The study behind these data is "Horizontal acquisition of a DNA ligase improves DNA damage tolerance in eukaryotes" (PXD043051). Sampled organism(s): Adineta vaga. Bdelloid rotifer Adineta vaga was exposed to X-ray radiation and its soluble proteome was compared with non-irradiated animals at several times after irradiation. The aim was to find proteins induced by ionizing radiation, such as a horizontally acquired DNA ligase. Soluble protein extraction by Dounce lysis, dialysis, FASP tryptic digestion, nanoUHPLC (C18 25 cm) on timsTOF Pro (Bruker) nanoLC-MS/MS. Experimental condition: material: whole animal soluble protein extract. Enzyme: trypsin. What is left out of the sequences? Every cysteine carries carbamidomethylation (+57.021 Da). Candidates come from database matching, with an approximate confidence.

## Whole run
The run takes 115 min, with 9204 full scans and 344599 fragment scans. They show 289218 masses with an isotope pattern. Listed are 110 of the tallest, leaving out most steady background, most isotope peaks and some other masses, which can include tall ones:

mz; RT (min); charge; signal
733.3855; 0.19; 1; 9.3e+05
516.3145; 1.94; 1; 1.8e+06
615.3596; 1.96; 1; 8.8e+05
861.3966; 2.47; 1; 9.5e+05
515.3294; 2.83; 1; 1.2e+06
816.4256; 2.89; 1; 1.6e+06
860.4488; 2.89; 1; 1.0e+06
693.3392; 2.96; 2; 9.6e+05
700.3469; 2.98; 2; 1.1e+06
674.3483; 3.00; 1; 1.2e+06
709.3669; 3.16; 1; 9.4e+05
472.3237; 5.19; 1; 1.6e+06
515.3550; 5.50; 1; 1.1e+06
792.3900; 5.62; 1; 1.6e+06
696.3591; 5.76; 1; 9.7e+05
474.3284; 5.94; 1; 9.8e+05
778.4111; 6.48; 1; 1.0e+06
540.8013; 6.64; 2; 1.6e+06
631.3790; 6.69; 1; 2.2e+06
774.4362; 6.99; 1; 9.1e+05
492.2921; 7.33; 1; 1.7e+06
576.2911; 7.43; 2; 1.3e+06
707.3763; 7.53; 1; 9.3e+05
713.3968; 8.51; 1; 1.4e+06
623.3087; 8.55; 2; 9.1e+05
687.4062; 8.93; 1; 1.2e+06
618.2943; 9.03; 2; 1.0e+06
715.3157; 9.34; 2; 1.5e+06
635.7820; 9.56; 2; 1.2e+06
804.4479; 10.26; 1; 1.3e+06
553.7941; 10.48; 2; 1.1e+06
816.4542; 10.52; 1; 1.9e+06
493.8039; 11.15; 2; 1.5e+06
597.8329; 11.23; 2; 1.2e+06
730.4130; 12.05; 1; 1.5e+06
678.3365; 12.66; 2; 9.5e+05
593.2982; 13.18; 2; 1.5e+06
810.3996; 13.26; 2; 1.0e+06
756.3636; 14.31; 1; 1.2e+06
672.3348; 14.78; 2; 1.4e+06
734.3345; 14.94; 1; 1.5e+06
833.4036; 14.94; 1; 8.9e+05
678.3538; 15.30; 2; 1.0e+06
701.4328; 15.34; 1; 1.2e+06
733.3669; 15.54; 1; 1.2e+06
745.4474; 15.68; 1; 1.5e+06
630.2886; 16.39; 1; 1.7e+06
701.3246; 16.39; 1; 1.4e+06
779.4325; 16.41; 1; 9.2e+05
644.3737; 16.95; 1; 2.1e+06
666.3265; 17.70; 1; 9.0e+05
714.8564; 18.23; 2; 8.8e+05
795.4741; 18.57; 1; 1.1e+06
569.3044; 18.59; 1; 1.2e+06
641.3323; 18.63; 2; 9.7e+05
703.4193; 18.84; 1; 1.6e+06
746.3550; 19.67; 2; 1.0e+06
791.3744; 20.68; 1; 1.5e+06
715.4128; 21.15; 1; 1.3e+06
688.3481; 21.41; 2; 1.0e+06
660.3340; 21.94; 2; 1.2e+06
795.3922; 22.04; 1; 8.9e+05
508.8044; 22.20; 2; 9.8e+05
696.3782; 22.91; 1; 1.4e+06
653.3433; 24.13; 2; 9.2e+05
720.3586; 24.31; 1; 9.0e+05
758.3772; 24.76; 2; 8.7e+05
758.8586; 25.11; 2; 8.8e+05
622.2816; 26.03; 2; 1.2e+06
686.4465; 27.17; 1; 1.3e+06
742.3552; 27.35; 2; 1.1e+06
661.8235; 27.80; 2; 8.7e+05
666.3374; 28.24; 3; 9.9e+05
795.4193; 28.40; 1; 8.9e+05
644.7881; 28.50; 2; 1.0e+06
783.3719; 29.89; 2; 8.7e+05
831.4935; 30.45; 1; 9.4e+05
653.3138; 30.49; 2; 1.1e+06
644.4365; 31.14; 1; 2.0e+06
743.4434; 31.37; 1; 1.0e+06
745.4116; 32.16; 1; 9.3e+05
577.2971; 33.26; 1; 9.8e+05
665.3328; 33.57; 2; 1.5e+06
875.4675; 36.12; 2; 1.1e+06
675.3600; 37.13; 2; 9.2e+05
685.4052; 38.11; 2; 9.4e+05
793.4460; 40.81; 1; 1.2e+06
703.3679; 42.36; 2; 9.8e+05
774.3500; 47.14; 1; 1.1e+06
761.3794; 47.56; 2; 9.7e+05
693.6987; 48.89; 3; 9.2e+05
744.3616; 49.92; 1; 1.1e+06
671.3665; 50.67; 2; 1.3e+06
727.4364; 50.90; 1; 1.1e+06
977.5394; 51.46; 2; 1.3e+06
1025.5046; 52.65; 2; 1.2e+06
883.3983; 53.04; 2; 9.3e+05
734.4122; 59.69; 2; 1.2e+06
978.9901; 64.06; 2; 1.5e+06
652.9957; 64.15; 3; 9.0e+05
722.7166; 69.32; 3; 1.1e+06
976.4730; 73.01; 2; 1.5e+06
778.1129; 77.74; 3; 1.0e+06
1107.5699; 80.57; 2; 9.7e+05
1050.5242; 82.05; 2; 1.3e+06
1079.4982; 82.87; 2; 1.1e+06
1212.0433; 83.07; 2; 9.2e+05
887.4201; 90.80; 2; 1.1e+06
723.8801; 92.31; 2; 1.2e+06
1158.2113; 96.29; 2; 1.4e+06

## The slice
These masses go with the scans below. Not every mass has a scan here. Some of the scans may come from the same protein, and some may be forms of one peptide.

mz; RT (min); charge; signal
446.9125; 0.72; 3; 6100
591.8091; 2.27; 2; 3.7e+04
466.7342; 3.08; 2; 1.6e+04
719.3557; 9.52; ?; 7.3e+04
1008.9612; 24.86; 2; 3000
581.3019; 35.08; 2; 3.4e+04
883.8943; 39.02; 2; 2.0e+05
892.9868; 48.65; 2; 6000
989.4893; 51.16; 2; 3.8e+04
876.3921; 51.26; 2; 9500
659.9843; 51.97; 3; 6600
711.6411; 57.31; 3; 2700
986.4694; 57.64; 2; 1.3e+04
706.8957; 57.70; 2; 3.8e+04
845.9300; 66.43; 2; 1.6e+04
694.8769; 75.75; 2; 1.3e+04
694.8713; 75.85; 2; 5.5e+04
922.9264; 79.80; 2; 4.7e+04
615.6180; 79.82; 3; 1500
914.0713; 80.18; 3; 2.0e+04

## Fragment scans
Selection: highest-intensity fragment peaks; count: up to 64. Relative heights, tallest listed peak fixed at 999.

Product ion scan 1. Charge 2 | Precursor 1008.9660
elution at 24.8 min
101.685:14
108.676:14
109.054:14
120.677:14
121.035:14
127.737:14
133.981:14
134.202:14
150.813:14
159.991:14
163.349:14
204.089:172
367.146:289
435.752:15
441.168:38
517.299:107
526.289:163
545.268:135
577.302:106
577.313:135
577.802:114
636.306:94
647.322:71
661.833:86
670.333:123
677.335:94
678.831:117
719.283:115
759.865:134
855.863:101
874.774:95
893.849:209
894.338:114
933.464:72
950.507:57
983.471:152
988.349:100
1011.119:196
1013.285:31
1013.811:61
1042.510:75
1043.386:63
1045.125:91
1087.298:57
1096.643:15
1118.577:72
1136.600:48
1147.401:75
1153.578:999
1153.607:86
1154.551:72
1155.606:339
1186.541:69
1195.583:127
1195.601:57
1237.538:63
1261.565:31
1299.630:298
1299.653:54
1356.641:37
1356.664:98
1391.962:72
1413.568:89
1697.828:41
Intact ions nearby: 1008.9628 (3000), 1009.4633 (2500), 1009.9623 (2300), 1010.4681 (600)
Fragment assignments: nothing assigned
Rank 1: unassigned

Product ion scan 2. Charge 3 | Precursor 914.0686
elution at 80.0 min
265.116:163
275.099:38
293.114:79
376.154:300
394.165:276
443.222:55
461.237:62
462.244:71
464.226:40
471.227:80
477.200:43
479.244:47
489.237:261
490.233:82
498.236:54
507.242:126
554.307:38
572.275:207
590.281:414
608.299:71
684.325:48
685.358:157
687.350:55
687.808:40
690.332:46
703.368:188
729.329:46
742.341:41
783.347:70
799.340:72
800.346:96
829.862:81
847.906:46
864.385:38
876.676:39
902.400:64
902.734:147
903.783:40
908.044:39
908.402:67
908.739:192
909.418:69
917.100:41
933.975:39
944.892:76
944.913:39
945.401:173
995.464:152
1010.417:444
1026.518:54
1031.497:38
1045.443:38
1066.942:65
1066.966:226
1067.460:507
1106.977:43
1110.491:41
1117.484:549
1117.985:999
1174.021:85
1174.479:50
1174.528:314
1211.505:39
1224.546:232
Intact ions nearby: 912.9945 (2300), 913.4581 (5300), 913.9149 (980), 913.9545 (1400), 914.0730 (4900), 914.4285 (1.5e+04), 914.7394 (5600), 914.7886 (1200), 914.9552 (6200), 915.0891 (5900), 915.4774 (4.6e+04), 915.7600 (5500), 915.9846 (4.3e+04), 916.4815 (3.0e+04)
Fragment assignments: nothing assigned
Rank 1: no peptide assigned

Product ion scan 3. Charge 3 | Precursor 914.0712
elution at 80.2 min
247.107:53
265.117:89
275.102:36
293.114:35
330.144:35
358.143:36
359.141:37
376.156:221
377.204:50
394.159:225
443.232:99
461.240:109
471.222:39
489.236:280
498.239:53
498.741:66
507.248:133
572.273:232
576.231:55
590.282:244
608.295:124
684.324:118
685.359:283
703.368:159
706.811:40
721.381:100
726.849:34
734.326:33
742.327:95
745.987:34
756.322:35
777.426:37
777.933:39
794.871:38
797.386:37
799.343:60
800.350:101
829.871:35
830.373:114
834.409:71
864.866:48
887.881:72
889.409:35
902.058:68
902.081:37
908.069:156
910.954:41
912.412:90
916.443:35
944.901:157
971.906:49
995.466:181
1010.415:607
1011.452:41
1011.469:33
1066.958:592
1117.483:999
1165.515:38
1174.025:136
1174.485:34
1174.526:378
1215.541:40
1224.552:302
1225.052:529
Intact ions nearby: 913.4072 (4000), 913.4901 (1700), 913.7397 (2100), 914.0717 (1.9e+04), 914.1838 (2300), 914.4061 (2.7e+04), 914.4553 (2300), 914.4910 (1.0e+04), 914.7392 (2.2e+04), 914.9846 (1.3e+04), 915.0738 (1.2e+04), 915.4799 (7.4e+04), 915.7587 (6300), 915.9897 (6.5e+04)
Fragment assignments: nothing assigned
Rank 1: none found

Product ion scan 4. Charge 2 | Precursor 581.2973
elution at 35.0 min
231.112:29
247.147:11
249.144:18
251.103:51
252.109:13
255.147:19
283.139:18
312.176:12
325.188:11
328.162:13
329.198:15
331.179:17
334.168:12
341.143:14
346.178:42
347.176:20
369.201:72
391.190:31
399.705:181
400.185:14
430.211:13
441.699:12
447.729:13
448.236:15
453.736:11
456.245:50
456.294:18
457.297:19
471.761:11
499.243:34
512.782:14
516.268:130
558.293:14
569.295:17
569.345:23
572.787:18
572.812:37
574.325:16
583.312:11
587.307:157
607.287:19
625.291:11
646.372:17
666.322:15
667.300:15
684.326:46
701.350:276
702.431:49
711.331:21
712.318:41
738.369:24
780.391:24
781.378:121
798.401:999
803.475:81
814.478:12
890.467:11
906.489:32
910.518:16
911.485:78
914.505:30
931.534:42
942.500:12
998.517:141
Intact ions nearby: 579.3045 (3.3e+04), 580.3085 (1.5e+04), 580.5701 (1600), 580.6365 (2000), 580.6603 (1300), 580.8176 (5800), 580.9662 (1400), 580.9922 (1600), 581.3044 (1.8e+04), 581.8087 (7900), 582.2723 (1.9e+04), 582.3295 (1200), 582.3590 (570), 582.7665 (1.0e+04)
Fragment assignments: b2 (251.10); internal-PNA (283.14); y2 (312.18); internal-LPN (325.19); b3-H2O (346.18); y3 (369.20); y7-NH3++ (391.19); y7++ (399.71); internal-PNAF (430.21); y8-NH3++ (447.73); y8++ (456.25); y4-NH3 (499.24); y4 (516.27); prec-NH3++ (572.79); y5 (587.31); y6-NH3 (684.33); y6 (701.35); y7-NH3 (781.38); y7 (798.40); y8 (911.49); y9 (998.52)
Rank 1: YSLPNAFGHR
Assignment confidence: 99%

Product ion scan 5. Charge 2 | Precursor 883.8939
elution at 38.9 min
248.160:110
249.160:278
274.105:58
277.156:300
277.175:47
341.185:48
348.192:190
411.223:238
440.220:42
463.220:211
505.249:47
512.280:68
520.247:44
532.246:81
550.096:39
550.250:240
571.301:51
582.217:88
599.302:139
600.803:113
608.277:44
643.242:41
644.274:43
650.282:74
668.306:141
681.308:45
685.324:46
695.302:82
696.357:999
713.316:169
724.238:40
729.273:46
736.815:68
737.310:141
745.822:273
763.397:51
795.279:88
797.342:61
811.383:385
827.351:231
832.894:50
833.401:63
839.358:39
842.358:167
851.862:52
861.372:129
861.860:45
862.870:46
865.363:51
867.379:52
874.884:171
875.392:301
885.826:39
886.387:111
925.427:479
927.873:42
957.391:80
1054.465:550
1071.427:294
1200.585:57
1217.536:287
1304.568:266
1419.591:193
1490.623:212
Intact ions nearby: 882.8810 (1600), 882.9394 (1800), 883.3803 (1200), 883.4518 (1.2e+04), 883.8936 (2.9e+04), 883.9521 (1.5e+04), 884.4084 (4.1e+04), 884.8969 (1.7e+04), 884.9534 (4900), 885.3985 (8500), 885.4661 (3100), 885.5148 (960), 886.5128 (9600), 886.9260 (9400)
Fragment assignments: y2 (248.16); a2 (249.16); internal-ADS (274.11); b2 (277.16); b3 (348.19); y3 (411.22); b4 (463.22); y4 (512.28); b5-H2O (532.25); b5 (550.25); y5 (599.30); y11-NH3++ (644.27); a6 (685.32); b6-H2O (695.30); y6 (696.36); b6 (713.32); y13-H2O++ (736.82); y13-NH3++ (737.31); y13++ (745.82); y7 (811.38); y14++ (827.35); b7 (842.36); prec-H2O++ (874.88); prec-NH3++ (875.39); y8 (925.43); y9 (1054.47); b9 (1071.43); y10 (1217.54); y11 (1304.57); y12 (1419.59); y13 (1490.62)
Rank 1: LYADSYENDPSTYTK
Assignment confidence: 99%

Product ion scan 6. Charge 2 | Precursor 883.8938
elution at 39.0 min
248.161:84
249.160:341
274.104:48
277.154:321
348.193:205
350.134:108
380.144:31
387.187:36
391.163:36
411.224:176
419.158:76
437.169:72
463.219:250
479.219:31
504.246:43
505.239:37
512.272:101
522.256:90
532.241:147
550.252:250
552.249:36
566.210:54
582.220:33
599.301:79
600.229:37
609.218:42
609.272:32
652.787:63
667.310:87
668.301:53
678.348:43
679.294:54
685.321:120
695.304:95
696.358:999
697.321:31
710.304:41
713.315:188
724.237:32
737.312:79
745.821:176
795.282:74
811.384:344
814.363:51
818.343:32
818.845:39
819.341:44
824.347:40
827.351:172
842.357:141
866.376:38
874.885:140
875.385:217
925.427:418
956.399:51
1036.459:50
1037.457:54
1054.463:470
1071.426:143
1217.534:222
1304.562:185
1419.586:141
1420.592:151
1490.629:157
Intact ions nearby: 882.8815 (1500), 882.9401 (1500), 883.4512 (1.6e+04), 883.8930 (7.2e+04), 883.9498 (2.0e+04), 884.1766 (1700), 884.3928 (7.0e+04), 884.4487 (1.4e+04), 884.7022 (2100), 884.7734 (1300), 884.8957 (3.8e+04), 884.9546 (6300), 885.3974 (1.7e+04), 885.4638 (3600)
Same precursor as scan 5 and at about the same time. The peaks in common include scan 5's y8, y9, y10, y11, y12, y13, y13++ and y14++.
Fragment assignments: y2 (248.16); a2 (249.16); internal-ADS (274.10); b2 (277.15); b3 (348.19); internal-YAD (350.13); internal-SYE (380.14); y3 (411.22); internal-YADS (437.17); b4 (463.22); y4 (512.27); a5 (522.26); b5-H2O (532.24); b5 (550.25); y5 (599.30); y10++ (609.27); y11++ (652.79); y6-H2O (678.35); a6 (685.32); b6-H2O (695.30); y6 (696.36); y12++ (710.30); b6 (713.32); y13-NH3++ (737.31); y13++ (745.82); y7 (811.38); a7 (814.36); y14-H2O++ (818.34); y14-NH3++ (818.85); y14-NH3++ iso1 (819.34); b7-H2O (824.35); y14++ (827.35); b7 (842.36); prec-H2O++ (874.89); prec-NH3++ (875.39); y8 (925.43); b8 (956.40); y9-H2O (1036.46); y9-H2O iso1 (1037.46); y9 (1054.46); b9 (1071.43); y10 (1217.53); y11 (1304.56); y12 (1419.59); y12 iso1 (1420.59); y13 (1490.63)
Rank 1: LYADSYENDPSTYTK
Assignment confidence: 99%

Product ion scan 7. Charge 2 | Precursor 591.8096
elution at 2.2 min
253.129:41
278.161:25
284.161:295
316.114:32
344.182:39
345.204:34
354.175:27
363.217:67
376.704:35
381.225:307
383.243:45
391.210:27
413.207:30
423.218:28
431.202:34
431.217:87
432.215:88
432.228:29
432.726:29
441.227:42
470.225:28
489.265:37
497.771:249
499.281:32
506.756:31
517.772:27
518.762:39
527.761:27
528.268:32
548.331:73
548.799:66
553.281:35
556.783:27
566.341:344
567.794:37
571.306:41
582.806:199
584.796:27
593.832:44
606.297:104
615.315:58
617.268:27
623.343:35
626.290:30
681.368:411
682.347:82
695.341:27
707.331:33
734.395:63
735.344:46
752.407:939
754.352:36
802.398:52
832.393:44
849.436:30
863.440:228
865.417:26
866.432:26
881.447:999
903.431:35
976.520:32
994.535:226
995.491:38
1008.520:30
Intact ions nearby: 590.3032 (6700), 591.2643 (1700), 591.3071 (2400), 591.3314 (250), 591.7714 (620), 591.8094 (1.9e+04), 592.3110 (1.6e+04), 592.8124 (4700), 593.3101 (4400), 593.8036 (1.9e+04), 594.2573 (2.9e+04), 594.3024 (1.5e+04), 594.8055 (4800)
Fragment assignments: nothing assigned
Rank 1: none found

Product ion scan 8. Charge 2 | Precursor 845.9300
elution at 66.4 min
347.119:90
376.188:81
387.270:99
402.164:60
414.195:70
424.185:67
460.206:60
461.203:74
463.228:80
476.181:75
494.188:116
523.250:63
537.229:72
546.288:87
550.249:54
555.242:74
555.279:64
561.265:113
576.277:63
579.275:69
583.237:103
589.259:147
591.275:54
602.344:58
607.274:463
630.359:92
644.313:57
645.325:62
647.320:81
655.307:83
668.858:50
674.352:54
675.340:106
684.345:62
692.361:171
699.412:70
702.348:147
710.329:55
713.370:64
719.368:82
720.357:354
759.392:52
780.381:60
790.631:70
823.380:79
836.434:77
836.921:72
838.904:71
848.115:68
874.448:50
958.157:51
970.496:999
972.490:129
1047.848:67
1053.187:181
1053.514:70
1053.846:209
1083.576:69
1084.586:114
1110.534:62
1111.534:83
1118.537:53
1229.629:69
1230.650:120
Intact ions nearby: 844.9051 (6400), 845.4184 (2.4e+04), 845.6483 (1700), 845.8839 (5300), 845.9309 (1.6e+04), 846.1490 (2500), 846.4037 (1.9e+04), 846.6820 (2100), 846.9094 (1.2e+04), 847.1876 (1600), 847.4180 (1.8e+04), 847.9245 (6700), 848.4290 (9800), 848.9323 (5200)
Fragment assignments: nothing assigned
Rank 1: unknown

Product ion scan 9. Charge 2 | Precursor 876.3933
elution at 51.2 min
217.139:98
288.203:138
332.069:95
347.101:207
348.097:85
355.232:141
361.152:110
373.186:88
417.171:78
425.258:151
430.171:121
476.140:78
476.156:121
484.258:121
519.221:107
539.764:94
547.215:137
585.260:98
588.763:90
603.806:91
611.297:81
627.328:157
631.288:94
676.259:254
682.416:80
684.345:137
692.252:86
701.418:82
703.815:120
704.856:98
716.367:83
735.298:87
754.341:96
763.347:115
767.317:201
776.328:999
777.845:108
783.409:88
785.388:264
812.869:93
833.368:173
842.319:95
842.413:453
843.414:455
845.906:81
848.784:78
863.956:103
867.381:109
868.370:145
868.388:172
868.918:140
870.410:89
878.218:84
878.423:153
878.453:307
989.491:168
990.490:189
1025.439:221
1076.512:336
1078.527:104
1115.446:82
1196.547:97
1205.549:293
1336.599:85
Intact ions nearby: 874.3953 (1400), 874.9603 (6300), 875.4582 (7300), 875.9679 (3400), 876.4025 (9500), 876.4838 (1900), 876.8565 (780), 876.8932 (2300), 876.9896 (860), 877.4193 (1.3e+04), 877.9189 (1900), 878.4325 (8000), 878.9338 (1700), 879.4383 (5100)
Fragment assignments: y2 (288.20); internal-CGE (347.10); b3 (361.15); y3 (425.26); a5 (519.22); b5 (547.22); y5 (627.33); b6 (676.26); y6 (684.35); y14-H2O++ (767.32); y14++ (776.33); y7 (785.39); y8 (842.41); y8 iso1 (843.41); prec-H2O++ (867.38); y9 (989.49); y9 iso1 (990.49); y10 (1076.51); y11 (1205.55)
Rank 1: SICGEESFGTGSDHIR
Assignment confidence: 99%

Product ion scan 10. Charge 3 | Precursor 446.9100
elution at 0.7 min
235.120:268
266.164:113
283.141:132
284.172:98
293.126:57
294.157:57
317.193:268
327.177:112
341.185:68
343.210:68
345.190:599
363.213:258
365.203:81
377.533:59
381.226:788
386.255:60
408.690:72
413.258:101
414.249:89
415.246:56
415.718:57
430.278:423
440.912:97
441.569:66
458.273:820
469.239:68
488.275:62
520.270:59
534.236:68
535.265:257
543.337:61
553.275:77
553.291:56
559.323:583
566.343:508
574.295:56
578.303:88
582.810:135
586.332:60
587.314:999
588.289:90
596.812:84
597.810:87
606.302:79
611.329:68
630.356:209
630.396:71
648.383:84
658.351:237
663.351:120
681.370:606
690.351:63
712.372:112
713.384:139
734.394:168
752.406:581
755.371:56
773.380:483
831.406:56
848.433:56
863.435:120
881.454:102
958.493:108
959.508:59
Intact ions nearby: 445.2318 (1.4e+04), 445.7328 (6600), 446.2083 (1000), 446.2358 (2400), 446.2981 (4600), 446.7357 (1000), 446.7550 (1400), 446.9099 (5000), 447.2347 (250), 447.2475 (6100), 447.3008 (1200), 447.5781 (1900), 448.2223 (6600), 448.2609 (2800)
Fragment assignments: nothing assigned
Rank 1: unassigned

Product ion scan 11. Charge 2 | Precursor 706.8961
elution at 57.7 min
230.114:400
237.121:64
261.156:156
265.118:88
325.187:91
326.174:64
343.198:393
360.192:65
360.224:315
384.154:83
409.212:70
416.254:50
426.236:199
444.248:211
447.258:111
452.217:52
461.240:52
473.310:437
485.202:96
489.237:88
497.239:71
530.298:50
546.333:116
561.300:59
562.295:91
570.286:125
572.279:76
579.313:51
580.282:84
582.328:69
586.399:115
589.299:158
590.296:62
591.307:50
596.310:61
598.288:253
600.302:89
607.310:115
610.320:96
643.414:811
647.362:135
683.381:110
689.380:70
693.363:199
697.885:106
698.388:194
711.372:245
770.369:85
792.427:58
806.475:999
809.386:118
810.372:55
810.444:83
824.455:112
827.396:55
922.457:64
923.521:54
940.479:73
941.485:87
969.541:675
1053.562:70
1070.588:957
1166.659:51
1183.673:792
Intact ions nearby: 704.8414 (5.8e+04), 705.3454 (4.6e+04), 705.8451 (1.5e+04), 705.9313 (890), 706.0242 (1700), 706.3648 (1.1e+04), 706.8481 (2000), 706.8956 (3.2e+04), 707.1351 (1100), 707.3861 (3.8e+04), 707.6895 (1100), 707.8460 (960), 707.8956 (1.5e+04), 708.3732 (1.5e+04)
Fragment assignments: b2 (230.11); y2 (261.16); internal-TY (265.12); b3-H2O (325.19); b3-NH3 (326.17); b3 (343.20); y3 (360.22); internal-YYG (384.15); a4 (416.25); b4-H2O (426.24); b4 (444.25); internal-YGII (447.26); y4 (473.31); internal-TYYG (485.20); internal-YYGI (497.24); a5 (579.31); y5 (586.40); b5-H2O (589.30); b5 (607.31); y6 (643.41); y11-H2O++ (647.36); prec-H2O++ (697.89); b6 (770.37); y7 (806.48); b7-H2O (809.39); b7-NH3 (810.37); b7 (827.40); b8 (940.48); b8 iso1 (941.49); y8 (969.54); b9 (1053.56); y9 (1070.59); y10 (1183.67)
Rank 1: TQLTYYGIIVNK
Assignment confidence: 99%

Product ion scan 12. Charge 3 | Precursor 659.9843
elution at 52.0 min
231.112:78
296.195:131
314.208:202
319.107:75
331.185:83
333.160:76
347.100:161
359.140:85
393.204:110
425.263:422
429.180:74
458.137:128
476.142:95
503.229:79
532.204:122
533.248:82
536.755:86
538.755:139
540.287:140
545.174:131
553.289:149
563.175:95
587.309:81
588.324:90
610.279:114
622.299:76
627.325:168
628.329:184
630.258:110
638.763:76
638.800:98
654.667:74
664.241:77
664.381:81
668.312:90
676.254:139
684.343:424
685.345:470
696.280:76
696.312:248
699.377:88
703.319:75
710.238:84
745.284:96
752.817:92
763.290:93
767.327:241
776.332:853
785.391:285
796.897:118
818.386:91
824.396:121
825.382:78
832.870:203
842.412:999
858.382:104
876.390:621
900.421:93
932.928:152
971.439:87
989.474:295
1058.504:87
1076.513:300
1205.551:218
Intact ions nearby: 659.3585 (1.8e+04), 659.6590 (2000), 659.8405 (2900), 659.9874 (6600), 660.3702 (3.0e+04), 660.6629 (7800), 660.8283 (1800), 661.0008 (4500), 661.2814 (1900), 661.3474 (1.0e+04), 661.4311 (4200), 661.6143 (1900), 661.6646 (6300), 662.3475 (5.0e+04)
Compared with scan 9, the neutral mass is about 226.16 Da heavier. Recurring here: that scan's y3, y5, y6, y7, y8, y10, y11 and y14++.
Fragment assignments: b3-H2O (296.20); b3 (314.21); internal-CGE (347.10); y7++ (393.20); y3 (425.26); internal-CGEE (476.14); y10++ (538.76); y4 (540.29); y5 (627.33); y6 (684.34); y13++ (696.31); y14-H2O++ (767.33); y14++ (776.33); y7 (785.39); y8-H2O (824.40); y8-NH3 (825.38); y15++ (832.87); y8 (842.41); y16++ (876.39); y17++ (932.93); b9-H2O (971.44); b9 (989.47); y10-H2O (1058.50); y10 (1076.51); y11 (1205.55)
Rank 1: LISICGEESFGTGSDHIR
Assignment confidence: 99%

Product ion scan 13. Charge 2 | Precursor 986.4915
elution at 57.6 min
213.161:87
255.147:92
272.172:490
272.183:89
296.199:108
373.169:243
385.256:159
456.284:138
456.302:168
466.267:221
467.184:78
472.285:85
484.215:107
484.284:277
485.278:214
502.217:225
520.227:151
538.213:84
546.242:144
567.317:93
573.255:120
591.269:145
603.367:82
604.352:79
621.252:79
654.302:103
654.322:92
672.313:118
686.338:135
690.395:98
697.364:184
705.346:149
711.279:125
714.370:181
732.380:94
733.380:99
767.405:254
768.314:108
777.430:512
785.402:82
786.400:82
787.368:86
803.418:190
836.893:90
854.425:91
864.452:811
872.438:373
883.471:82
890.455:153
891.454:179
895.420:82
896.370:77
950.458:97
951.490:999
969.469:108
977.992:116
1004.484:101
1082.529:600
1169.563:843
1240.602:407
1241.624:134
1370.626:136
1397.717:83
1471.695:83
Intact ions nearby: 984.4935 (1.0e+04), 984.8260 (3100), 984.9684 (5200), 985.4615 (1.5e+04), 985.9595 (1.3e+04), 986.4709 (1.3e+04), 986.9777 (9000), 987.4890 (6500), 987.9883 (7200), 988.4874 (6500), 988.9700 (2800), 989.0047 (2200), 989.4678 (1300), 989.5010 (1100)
Fragment assignments: b2 (213.16); y2-NH3 (255.15); y2 (272.17); y3 (385.26); b5-H2O (484.28); y5 (603.37); y6 (690.40); b7-H2O (714.37); b7 (732.38); y7 (777.43); b8-H2O (785.40); b8-H2O iso1 (786.40); b8 (803.42); y16++ (836.89); y8 (864.45); b9-H2O (872.44); b9 (890.46); y9 (951.49); prec-NH3++ (977.99); y10 (1082.53); y11 (1169.56); y12 (1240.60)
Rank 1: VLSTTTEASMSSSSFAIPR
Assignment confidence: 99%

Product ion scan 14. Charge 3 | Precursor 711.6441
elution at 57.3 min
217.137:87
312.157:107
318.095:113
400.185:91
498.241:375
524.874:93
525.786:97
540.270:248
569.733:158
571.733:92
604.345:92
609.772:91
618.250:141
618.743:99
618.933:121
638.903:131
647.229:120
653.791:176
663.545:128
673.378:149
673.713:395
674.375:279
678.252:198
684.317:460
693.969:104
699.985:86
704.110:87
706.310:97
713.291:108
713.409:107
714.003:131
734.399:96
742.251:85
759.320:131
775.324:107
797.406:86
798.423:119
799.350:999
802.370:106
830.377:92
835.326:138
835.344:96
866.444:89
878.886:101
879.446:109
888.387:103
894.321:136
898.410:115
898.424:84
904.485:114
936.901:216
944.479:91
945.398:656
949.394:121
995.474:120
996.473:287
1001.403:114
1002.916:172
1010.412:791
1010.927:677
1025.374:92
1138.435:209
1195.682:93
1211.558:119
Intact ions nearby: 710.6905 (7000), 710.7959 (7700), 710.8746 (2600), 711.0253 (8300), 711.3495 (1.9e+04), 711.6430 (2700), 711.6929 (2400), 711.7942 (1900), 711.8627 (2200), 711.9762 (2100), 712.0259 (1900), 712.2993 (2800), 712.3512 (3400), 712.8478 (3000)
Fragment assignments: a2 (217.14); internal-DPV (312.16); y7++ (400.19); y9++ (498.24); y4 (540.27); b9++ (569.73); b10++ (618.25); y6 (684.32); b6 (759.32); y7 (799.35); y15-NH3++ (878.89); y8 (898.41); y9 (995.47); y17-H2O++ (1001.40); y17++ (1010.41); b9 (1138.44); y11 (1211.56)
Rank 1: LMDDFHYTDPVDGSYTEK
Assignment confidence: 90%

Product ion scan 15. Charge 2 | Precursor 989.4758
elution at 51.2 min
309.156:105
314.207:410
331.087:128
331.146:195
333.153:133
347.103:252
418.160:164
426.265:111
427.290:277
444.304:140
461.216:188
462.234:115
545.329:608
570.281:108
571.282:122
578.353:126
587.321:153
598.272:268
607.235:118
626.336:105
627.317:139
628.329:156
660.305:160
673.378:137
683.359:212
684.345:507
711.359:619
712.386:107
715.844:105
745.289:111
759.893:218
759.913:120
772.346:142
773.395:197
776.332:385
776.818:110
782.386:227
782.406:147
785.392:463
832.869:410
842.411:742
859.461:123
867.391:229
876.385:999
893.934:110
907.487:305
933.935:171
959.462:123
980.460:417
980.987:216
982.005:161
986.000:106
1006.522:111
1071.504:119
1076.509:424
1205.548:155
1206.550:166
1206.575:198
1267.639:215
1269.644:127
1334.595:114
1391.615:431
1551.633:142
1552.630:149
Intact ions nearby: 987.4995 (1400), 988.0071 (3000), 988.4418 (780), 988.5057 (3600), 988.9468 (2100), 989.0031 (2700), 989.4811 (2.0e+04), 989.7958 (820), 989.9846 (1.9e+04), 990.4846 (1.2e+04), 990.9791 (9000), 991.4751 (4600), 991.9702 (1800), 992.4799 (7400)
The same neutral mass as scan 12, in a different charge state. The peaks in common include scan 12's y6, y7, y8, y10, y11, y14++, y15++ and y16++.
Fragment assignments: b3 (314.21); internal-CGE (347.10); b4 (427.29); b5 (587.32); b6-H2O (626.34); y5 (627.32); y6 (684.35); y14++ (776.33); y7 (785.39); y15++ (832.87); y8 (842.41); y16++ (876.39); prec-H2O++ (980.46); y10 (1076.51); y11 (1205.55); y11 iso1 (1206.55); y12 (1334.60); y13 (1391.62); y14 (1551.63); y14 iso1 (1552.63)
Rank 1: LISICGEESFGTGSDHIR
Assignment confidence: 99%

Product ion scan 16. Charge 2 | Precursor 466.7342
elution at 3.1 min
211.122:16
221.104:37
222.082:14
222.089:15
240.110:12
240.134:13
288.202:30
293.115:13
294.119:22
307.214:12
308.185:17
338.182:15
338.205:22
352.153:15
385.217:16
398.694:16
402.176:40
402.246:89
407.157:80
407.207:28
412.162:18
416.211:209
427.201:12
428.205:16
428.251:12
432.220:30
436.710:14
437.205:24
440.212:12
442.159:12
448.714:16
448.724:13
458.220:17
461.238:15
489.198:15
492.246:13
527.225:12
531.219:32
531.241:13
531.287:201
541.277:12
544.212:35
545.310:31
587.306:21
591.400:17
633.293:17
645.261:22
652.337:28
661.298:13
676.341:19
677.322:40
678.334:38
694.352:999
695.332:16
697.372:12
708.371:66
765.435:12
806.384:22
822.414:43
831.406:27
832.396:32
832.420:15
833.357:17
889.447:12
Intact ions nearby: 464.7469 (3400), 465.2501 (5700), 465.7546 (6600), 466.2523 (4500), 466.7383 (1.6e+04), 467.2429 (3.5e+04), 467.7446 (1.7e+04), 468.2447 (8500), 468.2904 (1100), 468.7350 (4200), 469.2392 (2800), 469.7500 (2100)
Fragment assignments: b2-H2O (221.10); y2 (288.20); y3-NH3 (385.22); b3 (402.18); y3 (402.25); internal-YEN (407.16); y6-H2O++ (407.21); y6++ (416.21); prec-NH3++ (458.22); b4 (531.22); y4 (531.29); internal-HYEN (544.21); b5 (645.26); y5-H2O (676.34); y5-NH3 (677.32); y5 (694.35); y6 (831.41)
Rank 1: THYENIR
Assignment confidence: 99%

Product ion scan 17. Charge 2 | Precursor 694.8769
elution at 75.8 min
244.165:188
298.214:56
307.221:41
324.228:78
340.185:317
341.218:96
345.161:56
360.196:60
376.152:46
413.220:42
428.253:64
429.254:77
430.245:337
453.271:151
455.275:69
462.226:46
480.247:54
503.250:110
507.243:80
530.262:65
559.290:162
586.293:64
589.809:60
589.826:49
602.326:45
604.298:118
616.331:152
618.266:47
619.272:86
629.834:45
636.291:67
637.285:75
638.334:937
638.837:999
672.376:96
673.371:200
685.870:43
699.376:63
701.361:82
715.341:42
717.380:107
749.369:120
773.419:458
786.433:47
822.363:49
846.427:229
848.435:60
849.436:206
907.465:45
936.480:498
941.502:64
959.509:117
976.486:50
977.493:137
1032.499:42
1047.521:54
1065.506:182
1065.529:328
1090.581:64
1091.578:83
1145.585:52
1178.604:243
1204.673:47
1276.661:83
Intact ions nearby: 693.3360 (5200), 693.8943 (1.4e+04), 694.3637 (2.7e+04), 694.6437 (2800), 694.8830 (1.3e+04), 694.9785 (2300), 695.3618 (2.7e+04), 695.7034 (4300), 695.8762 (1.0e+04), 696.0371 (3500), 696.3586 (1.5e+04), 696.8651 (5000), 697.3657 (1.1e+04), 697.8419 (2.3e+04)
Fragment assignments: y2 (244.17); b3 (324.23); internal-PLE (340.19); y3-NH3 (413.22); y3 (430.25); b4 (453.27); internal-PLEY (503.25); internal-LEYT (507.24); internal-TLEW (530.26); y4 (559.29); y9++ (589.81); internal-PLEYT (604.30); b5 (616.33); y10++ (638.33); y10++ iso1 (638.84); y5 (672.38); prec-H2O++ (685.87); b6-H2O (699.38); b6 (717.38); y6 (773.42); y7 (936.48); b8-H2O (941.50); b8 (959.51); y8-H2O (1047.52); y8 (1065.53); b9 (1145.59); y9 (1178.60)
Rank 1: LPLEYTLEWPK
Assignment confidence: 99%
Probably co-isolated: IALIQFCISPPK, 2+, precursor 693.89. Ions: b3 (298.21); y3 (341.22); y4 (428.25); y6 (701.36); y7 (848.44); y8 (976.49)

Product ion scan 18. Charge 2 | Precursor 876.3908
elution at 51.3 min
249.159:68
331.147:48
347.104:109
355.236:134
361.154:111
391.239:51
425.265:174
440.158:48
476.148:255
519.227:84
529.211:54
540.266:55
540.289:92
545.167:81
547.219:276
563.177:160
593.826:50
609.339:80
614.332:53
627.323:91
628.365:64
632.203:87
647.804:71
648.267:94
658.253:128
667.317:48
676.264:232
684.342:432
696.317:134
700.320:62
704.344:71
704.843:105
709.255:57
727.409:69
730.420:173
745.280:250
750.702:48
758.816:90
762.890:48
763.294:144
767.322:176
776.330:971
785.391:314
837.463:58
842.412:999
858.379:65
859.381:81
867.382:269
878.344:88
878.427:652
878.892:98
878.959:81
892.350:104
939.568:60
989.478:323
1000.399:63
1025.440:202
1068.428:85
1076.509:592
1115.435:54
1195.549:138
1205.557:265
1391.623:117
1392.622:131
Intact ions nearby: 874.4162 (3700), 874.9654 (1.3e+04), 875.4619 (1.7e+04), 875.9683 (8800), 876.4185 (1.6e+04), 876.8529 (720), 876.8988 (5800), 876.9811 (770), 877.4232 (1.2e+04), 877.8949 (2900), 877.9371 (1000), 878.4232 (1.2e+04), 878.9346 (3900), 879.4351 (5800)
The same precursor as scan 9 and at about the same time. Shared peaks include that scan's y5, y6, y7, y8, y9, y10, y11 and y14++.
Fragment assignments: internal-CGE (347.10); b3 (361.15); y3 (425.27); internal-CGEE (476.15); a5 (519.23); b5-H2O (529.21); y4 (540.29); b5 (547.22); y5 (627.32); a6 (648.27); b6-H2O (658.25); y6-NH3 (667.32); b6 (676.26); y6 (684.34); y13++ (696.32); b7-H2O (745.28); b7 (763.29); y14-H2O++ (767.32); y14++ (776.33); y7 (785.39); y8 (842.41); prec-H2O++ (867.38); b8-H2O (892.35); y9 (989.48); b10 (1068.43); y10 (1076.51); y11 (1205.56); y13 (1391.62); y13 iso1 (1392.62)
Rank 1: SICGEESFGTGSDHIR
Assignment confidence: 99%

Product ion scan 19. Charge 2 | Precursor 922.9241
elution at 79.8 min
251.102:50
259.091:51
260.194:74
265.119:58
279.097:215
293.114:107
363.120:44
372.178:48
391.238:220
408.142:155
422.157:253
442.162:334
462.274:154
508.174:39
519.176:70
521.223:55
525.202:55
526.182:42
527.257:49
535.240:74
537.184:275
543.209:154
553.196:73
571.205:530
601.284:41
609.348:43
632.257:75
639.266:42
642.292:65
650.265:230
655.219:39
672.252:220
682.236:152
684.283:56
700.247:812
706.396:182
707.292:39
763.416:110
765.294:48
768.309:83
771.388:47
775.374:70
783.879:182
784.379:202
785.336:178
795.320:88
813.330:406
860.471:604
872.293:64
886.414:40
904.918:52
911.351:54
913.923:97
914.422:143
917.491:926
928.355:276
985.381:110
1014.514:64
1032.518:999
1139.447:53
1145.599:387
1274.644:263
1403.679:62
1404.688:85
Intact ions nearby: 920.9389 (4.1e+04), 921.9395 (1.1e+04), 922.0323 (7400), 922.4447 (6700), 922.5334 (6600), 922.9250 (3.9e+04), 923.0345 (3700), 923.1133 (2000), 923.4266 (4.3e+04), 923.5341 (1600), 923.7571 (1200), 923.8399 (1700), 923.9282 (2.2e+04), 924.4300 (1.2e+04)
Fragment assignments: a2 (251.10); internal-EE (259.09); y2 (260.19); internal-YE-CO (265.12); b2 (279.10); internal-YE (293.11); internal-EEI (372.18); y3 (391.24); internal-DYE (408.14); internal-YEE (422.16); b3 (442.16); y4 (462.27); internal-YEEI (535.24); internal-DYEE (537.18); a4 (543.21); b4-H2O (553.20); b4 (571.21); internal-PGPFAM (601.28); y5 (609.35); a5 (672.25); b5-H2O (682.24); b5 (700.25); y6 (706.40); y7 (763.42); y14++ (783.88); y14++ iso1 (784.38); a6 (785.34); b6-H2O (795.32); b6 (813.33); y8 (860.47); prec-H2O++ (913.92); prec-H2O++ iso1 (914.42); y9 (917.49); b7 (928.36); b8 (985.38); y10-H2O (1014.51); y10 (1032.52); b10 (1139.45); y11 (1145.60); y12 (1274.64); y13 (1403.68); y13 iso1 (1404.69)
Rank 1: YDYEEIDGPGPFAMLK
Assignment confidence: 99%

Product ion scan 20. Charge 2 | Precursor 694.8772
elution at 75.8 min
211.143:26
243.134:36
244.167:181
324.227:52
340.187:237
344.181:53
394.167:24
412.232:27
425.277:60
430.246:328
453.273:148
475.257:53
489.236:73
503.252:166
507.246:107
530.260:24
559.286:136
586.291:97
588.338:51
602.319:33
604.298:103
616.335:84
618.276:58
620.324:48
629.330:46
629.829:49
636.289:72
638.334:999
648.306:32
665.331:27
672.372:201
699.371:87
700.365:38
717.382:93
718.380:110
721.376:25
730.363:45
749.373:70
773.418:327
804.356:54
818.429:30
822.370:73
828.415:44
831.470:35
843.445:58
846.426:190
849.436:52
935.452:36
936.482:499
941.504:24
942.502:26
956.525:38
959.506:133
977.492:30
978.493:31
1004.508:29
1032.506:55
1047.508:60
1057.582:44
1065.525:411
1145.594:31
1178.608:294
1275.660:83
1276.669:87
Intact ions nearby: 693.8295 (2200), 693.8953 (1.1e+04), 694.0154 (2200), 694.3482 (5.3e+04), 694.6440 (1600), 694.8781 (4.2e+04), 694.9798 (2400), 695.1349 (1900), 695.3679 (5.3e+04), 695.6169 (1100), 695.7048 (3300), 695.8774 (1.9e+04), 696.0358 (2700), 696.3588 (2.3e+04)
Same precursor as scan 17 and at about the same time. The peaks in common include scan 17's y3, y4, y5, y6, y7, y8, y9 and y10++.
Fragment assignments: b2 (211.14); internal-LE (243.13); y2 (244.17); b3 (324.23); internal-PLE (340.19); internal-TLE (344.18); y3-H2O (412.23); a4 (425.28); y3 (430.25); b4 (453.27); internal-PLEY (503.25); internal-LEYT (507.25); internal-TLEW (530.26); y4 (559.29); a5 (588.34); internal-PLEYT (604.30); b5 (616.34); y10-H2O++ (629.33); y10-H2O++ iso1 (629.83); y10++ (638.33); y5 (672.37); b6-H2O (699.37); b6 (717.38); y6 (773.42); y7 (936.48); b8-H2O (941.50); b8-H2O iso1 (942.50); b8 (959.51); y8-H2O (1047.51); y8 (1065.53); b9 (1145.59); y9 (1178.61); y10 (1275.66); y10 iso1 (1276.67)
Rank 1: LPLEYTLEWPK
Assignment confidence: 99%

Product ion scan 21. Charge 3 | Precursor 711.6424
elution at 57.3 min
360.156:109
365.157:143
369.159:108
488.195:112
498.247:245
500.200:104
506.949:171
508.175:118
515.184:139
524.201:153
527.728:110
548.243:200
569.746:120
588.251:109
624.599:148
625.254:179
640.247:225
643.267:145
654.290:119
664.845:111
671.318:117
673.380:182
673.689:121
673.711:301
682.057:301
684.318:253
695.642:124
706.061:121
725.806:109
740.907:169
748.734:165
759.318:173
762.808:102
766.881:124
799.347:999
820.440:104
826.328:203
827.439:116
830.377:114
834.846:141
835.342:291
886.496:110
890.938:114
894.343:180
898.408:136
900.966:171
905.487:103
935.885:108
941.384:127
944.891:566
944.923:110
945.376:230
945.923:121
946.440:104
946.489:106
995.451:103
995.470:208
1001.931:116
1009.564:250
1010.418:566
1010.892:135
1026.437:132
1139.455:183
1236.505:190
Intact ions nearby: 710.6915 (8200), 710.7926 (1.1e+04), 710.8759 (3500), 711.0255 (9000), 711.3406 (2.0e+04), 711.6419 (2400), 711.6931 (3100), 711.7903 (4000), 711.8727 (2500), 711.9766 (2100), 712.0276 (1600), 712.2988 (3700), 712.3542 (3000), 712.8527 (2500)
Same precursor as scan 14 and at about the same time. The peaks in common include scan 14's b6, y6, y7, y8, y9, y9++ and y17++.
Fragment assignments: b3 (360.16); y9++ (498.25); internal-DDFH (515.18); y6 (684.32); b6 (759.32); y7 (799.35); y8 (898.41); y16-H2O++ (935.89); y16++ (944.89); y9 (995.47); y17++ (1010.42)
Rank 1: LMDDFHYTDPVDGSYTEK
Assignment confidence: 90%

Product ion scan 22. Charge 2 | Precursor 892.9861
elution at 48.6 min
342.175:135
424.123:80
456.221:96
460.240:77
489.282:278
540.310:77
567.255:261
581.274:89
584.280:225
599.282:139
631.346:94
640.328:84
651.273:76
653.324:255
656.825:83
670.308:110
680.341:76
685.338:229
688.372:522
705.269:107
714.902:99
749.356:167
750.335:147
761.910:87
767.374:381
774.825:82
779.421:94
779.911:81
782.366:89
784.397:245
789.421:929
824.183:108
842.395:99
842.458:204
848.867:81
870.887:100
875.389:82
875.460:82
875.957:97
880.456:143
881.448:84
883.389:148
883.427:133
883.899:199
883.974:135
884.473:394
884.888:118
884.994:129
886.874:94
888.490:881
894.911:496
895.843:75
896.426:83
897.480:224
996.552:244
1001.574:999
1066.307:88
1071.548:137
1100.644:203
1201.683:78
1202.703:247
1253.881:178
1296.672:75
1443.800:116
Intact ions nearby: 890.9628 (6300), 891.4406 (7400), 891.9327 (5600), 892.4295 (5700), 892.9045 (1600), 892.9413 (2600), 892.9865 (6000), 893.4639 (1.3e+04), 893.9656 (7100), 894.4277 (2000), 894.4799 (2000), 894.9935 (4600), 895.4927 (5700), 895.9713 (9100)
Fragment assignments: b3 (342.18); b4 (456.22); y5 (489.28); b5-NH3 (567.26); b5 (584.28); y7 (631.35); b6 (685.34); y8 (688.37); b7-NH3 (767.37); y16++ (779.42); b7 (784.40); y9 (789.42); b8-NH3 (880.46); prec-H2O++ (883.97); prec-NH3++ (884.47); y10 (888.49); b8 (897.48); b9 (996.55); y11 (1001.57); y12 (1100.64); y13 (1201.68); b13 (1296.67); y15 (1443.80)
Rank 1: NLNNQTVIVTGAASGIGR
Assignment confidence: 99%

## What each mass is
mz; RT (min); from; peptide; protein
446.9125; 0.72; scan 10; unlabelled; -
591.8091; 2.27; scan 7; unlabelled; -
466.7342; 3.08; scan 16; THYENIR; Mucoidy inhibitor A (A0A814GEZ3)
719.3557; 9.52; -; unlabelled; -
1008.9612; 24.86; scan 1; unlabelled; -
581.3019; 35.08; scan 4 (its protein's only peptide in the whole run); YSLPNAFGHR; FZ domain-containing protein (A0A818HLY7) (rests on one peptide)
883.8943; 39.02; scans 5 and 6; LYADSYENDPSTYTK; phosphoglucomutase (alpha-D-glucose-1,6-bisphosphate-dependent) (A0A816E8N9)
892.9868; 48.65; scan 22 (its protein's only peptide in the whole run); NLNNQTVIVTGAASGIGR; Uncharacterized protein (A0A814P9S3) (rests on one peptide)
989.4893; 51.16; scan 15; LISICGEESFGTGSDHIR; phosphoglucomutase (alpha-D-glucose-1,6-bisphosphate-dependent) (A0A816E8N9)
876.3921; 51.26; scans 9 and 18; SICGEESFGTGSDHIR; phosphoglucomutase (alpha-D-glucose-1,6-bisphosphate-dependent) (A0A816E8N9)
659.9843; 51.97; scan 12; LISICGEESFGTGSDHIR; phosphoglucomutase (alpha-D-glucose-1,6-bisphosphate-dependent) (A0A816E8N9)
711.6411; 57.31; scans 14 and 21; LMDDFHYTDPVDGSYTEK; phosphoglucomutase (alpha-D-glucose-1,6-bisphosphate-dependent) (A0A816E8N9)
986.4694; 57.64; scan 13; VLSTTTEASMSSSSFAIPR; Mucoidy inhibitor A (A0A814GEZ3)
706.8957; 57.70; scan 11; TQLTYYGIIVNK; Mucoidy inhibitor A (A0A814GEZ3)
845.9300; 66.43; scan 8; unlabelled; -
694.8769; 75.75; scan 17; LPLEYTLEWPK; Mucoidy inhibitor A (A0A814GEZ3)
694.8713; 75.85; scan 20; LPLEYTLEWPK; Mucoidy inhibitor A (A0A814GEZ3)
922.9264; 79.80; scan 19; YDYEEIDGPGPFAMLK; phosphoglucomutase (alpha-D-glucose-1,6-bisphosphate-dependent) (A0A816E8N9)
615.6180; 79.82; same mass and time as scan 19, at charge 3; YDYEEIDGPGPFAMLK; phosphoglucomutase (alpha-D-glucose-1,6-bisphosphate-dependent) (A0A816E8N9)
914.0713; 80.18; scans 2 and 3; unlabelled; -

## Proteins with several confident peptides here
- Scans 5, 6, 9, 12, 14, 15, 18, 19 and 21: 5 peptides of phosphoglucomutase (alpha-D-glucose-1,6-bisphosphate-dependent) (EDS130_LOCUS29819, A0A816E8N9, Adineta ricciae). These scans cover residues 380-397, 438-453, 482-499 and 528-542 of its 574 residues.
- Scans 11, 13, 16, 17 and 20: 4 peptides of Mucoidy inhibitor A (BJG266_LOCUS27243, A0A814GEZ3, Adineta steineri). These scans cover residues 266-277, 383-401, 509-515 and 586-596 of its 605 residues.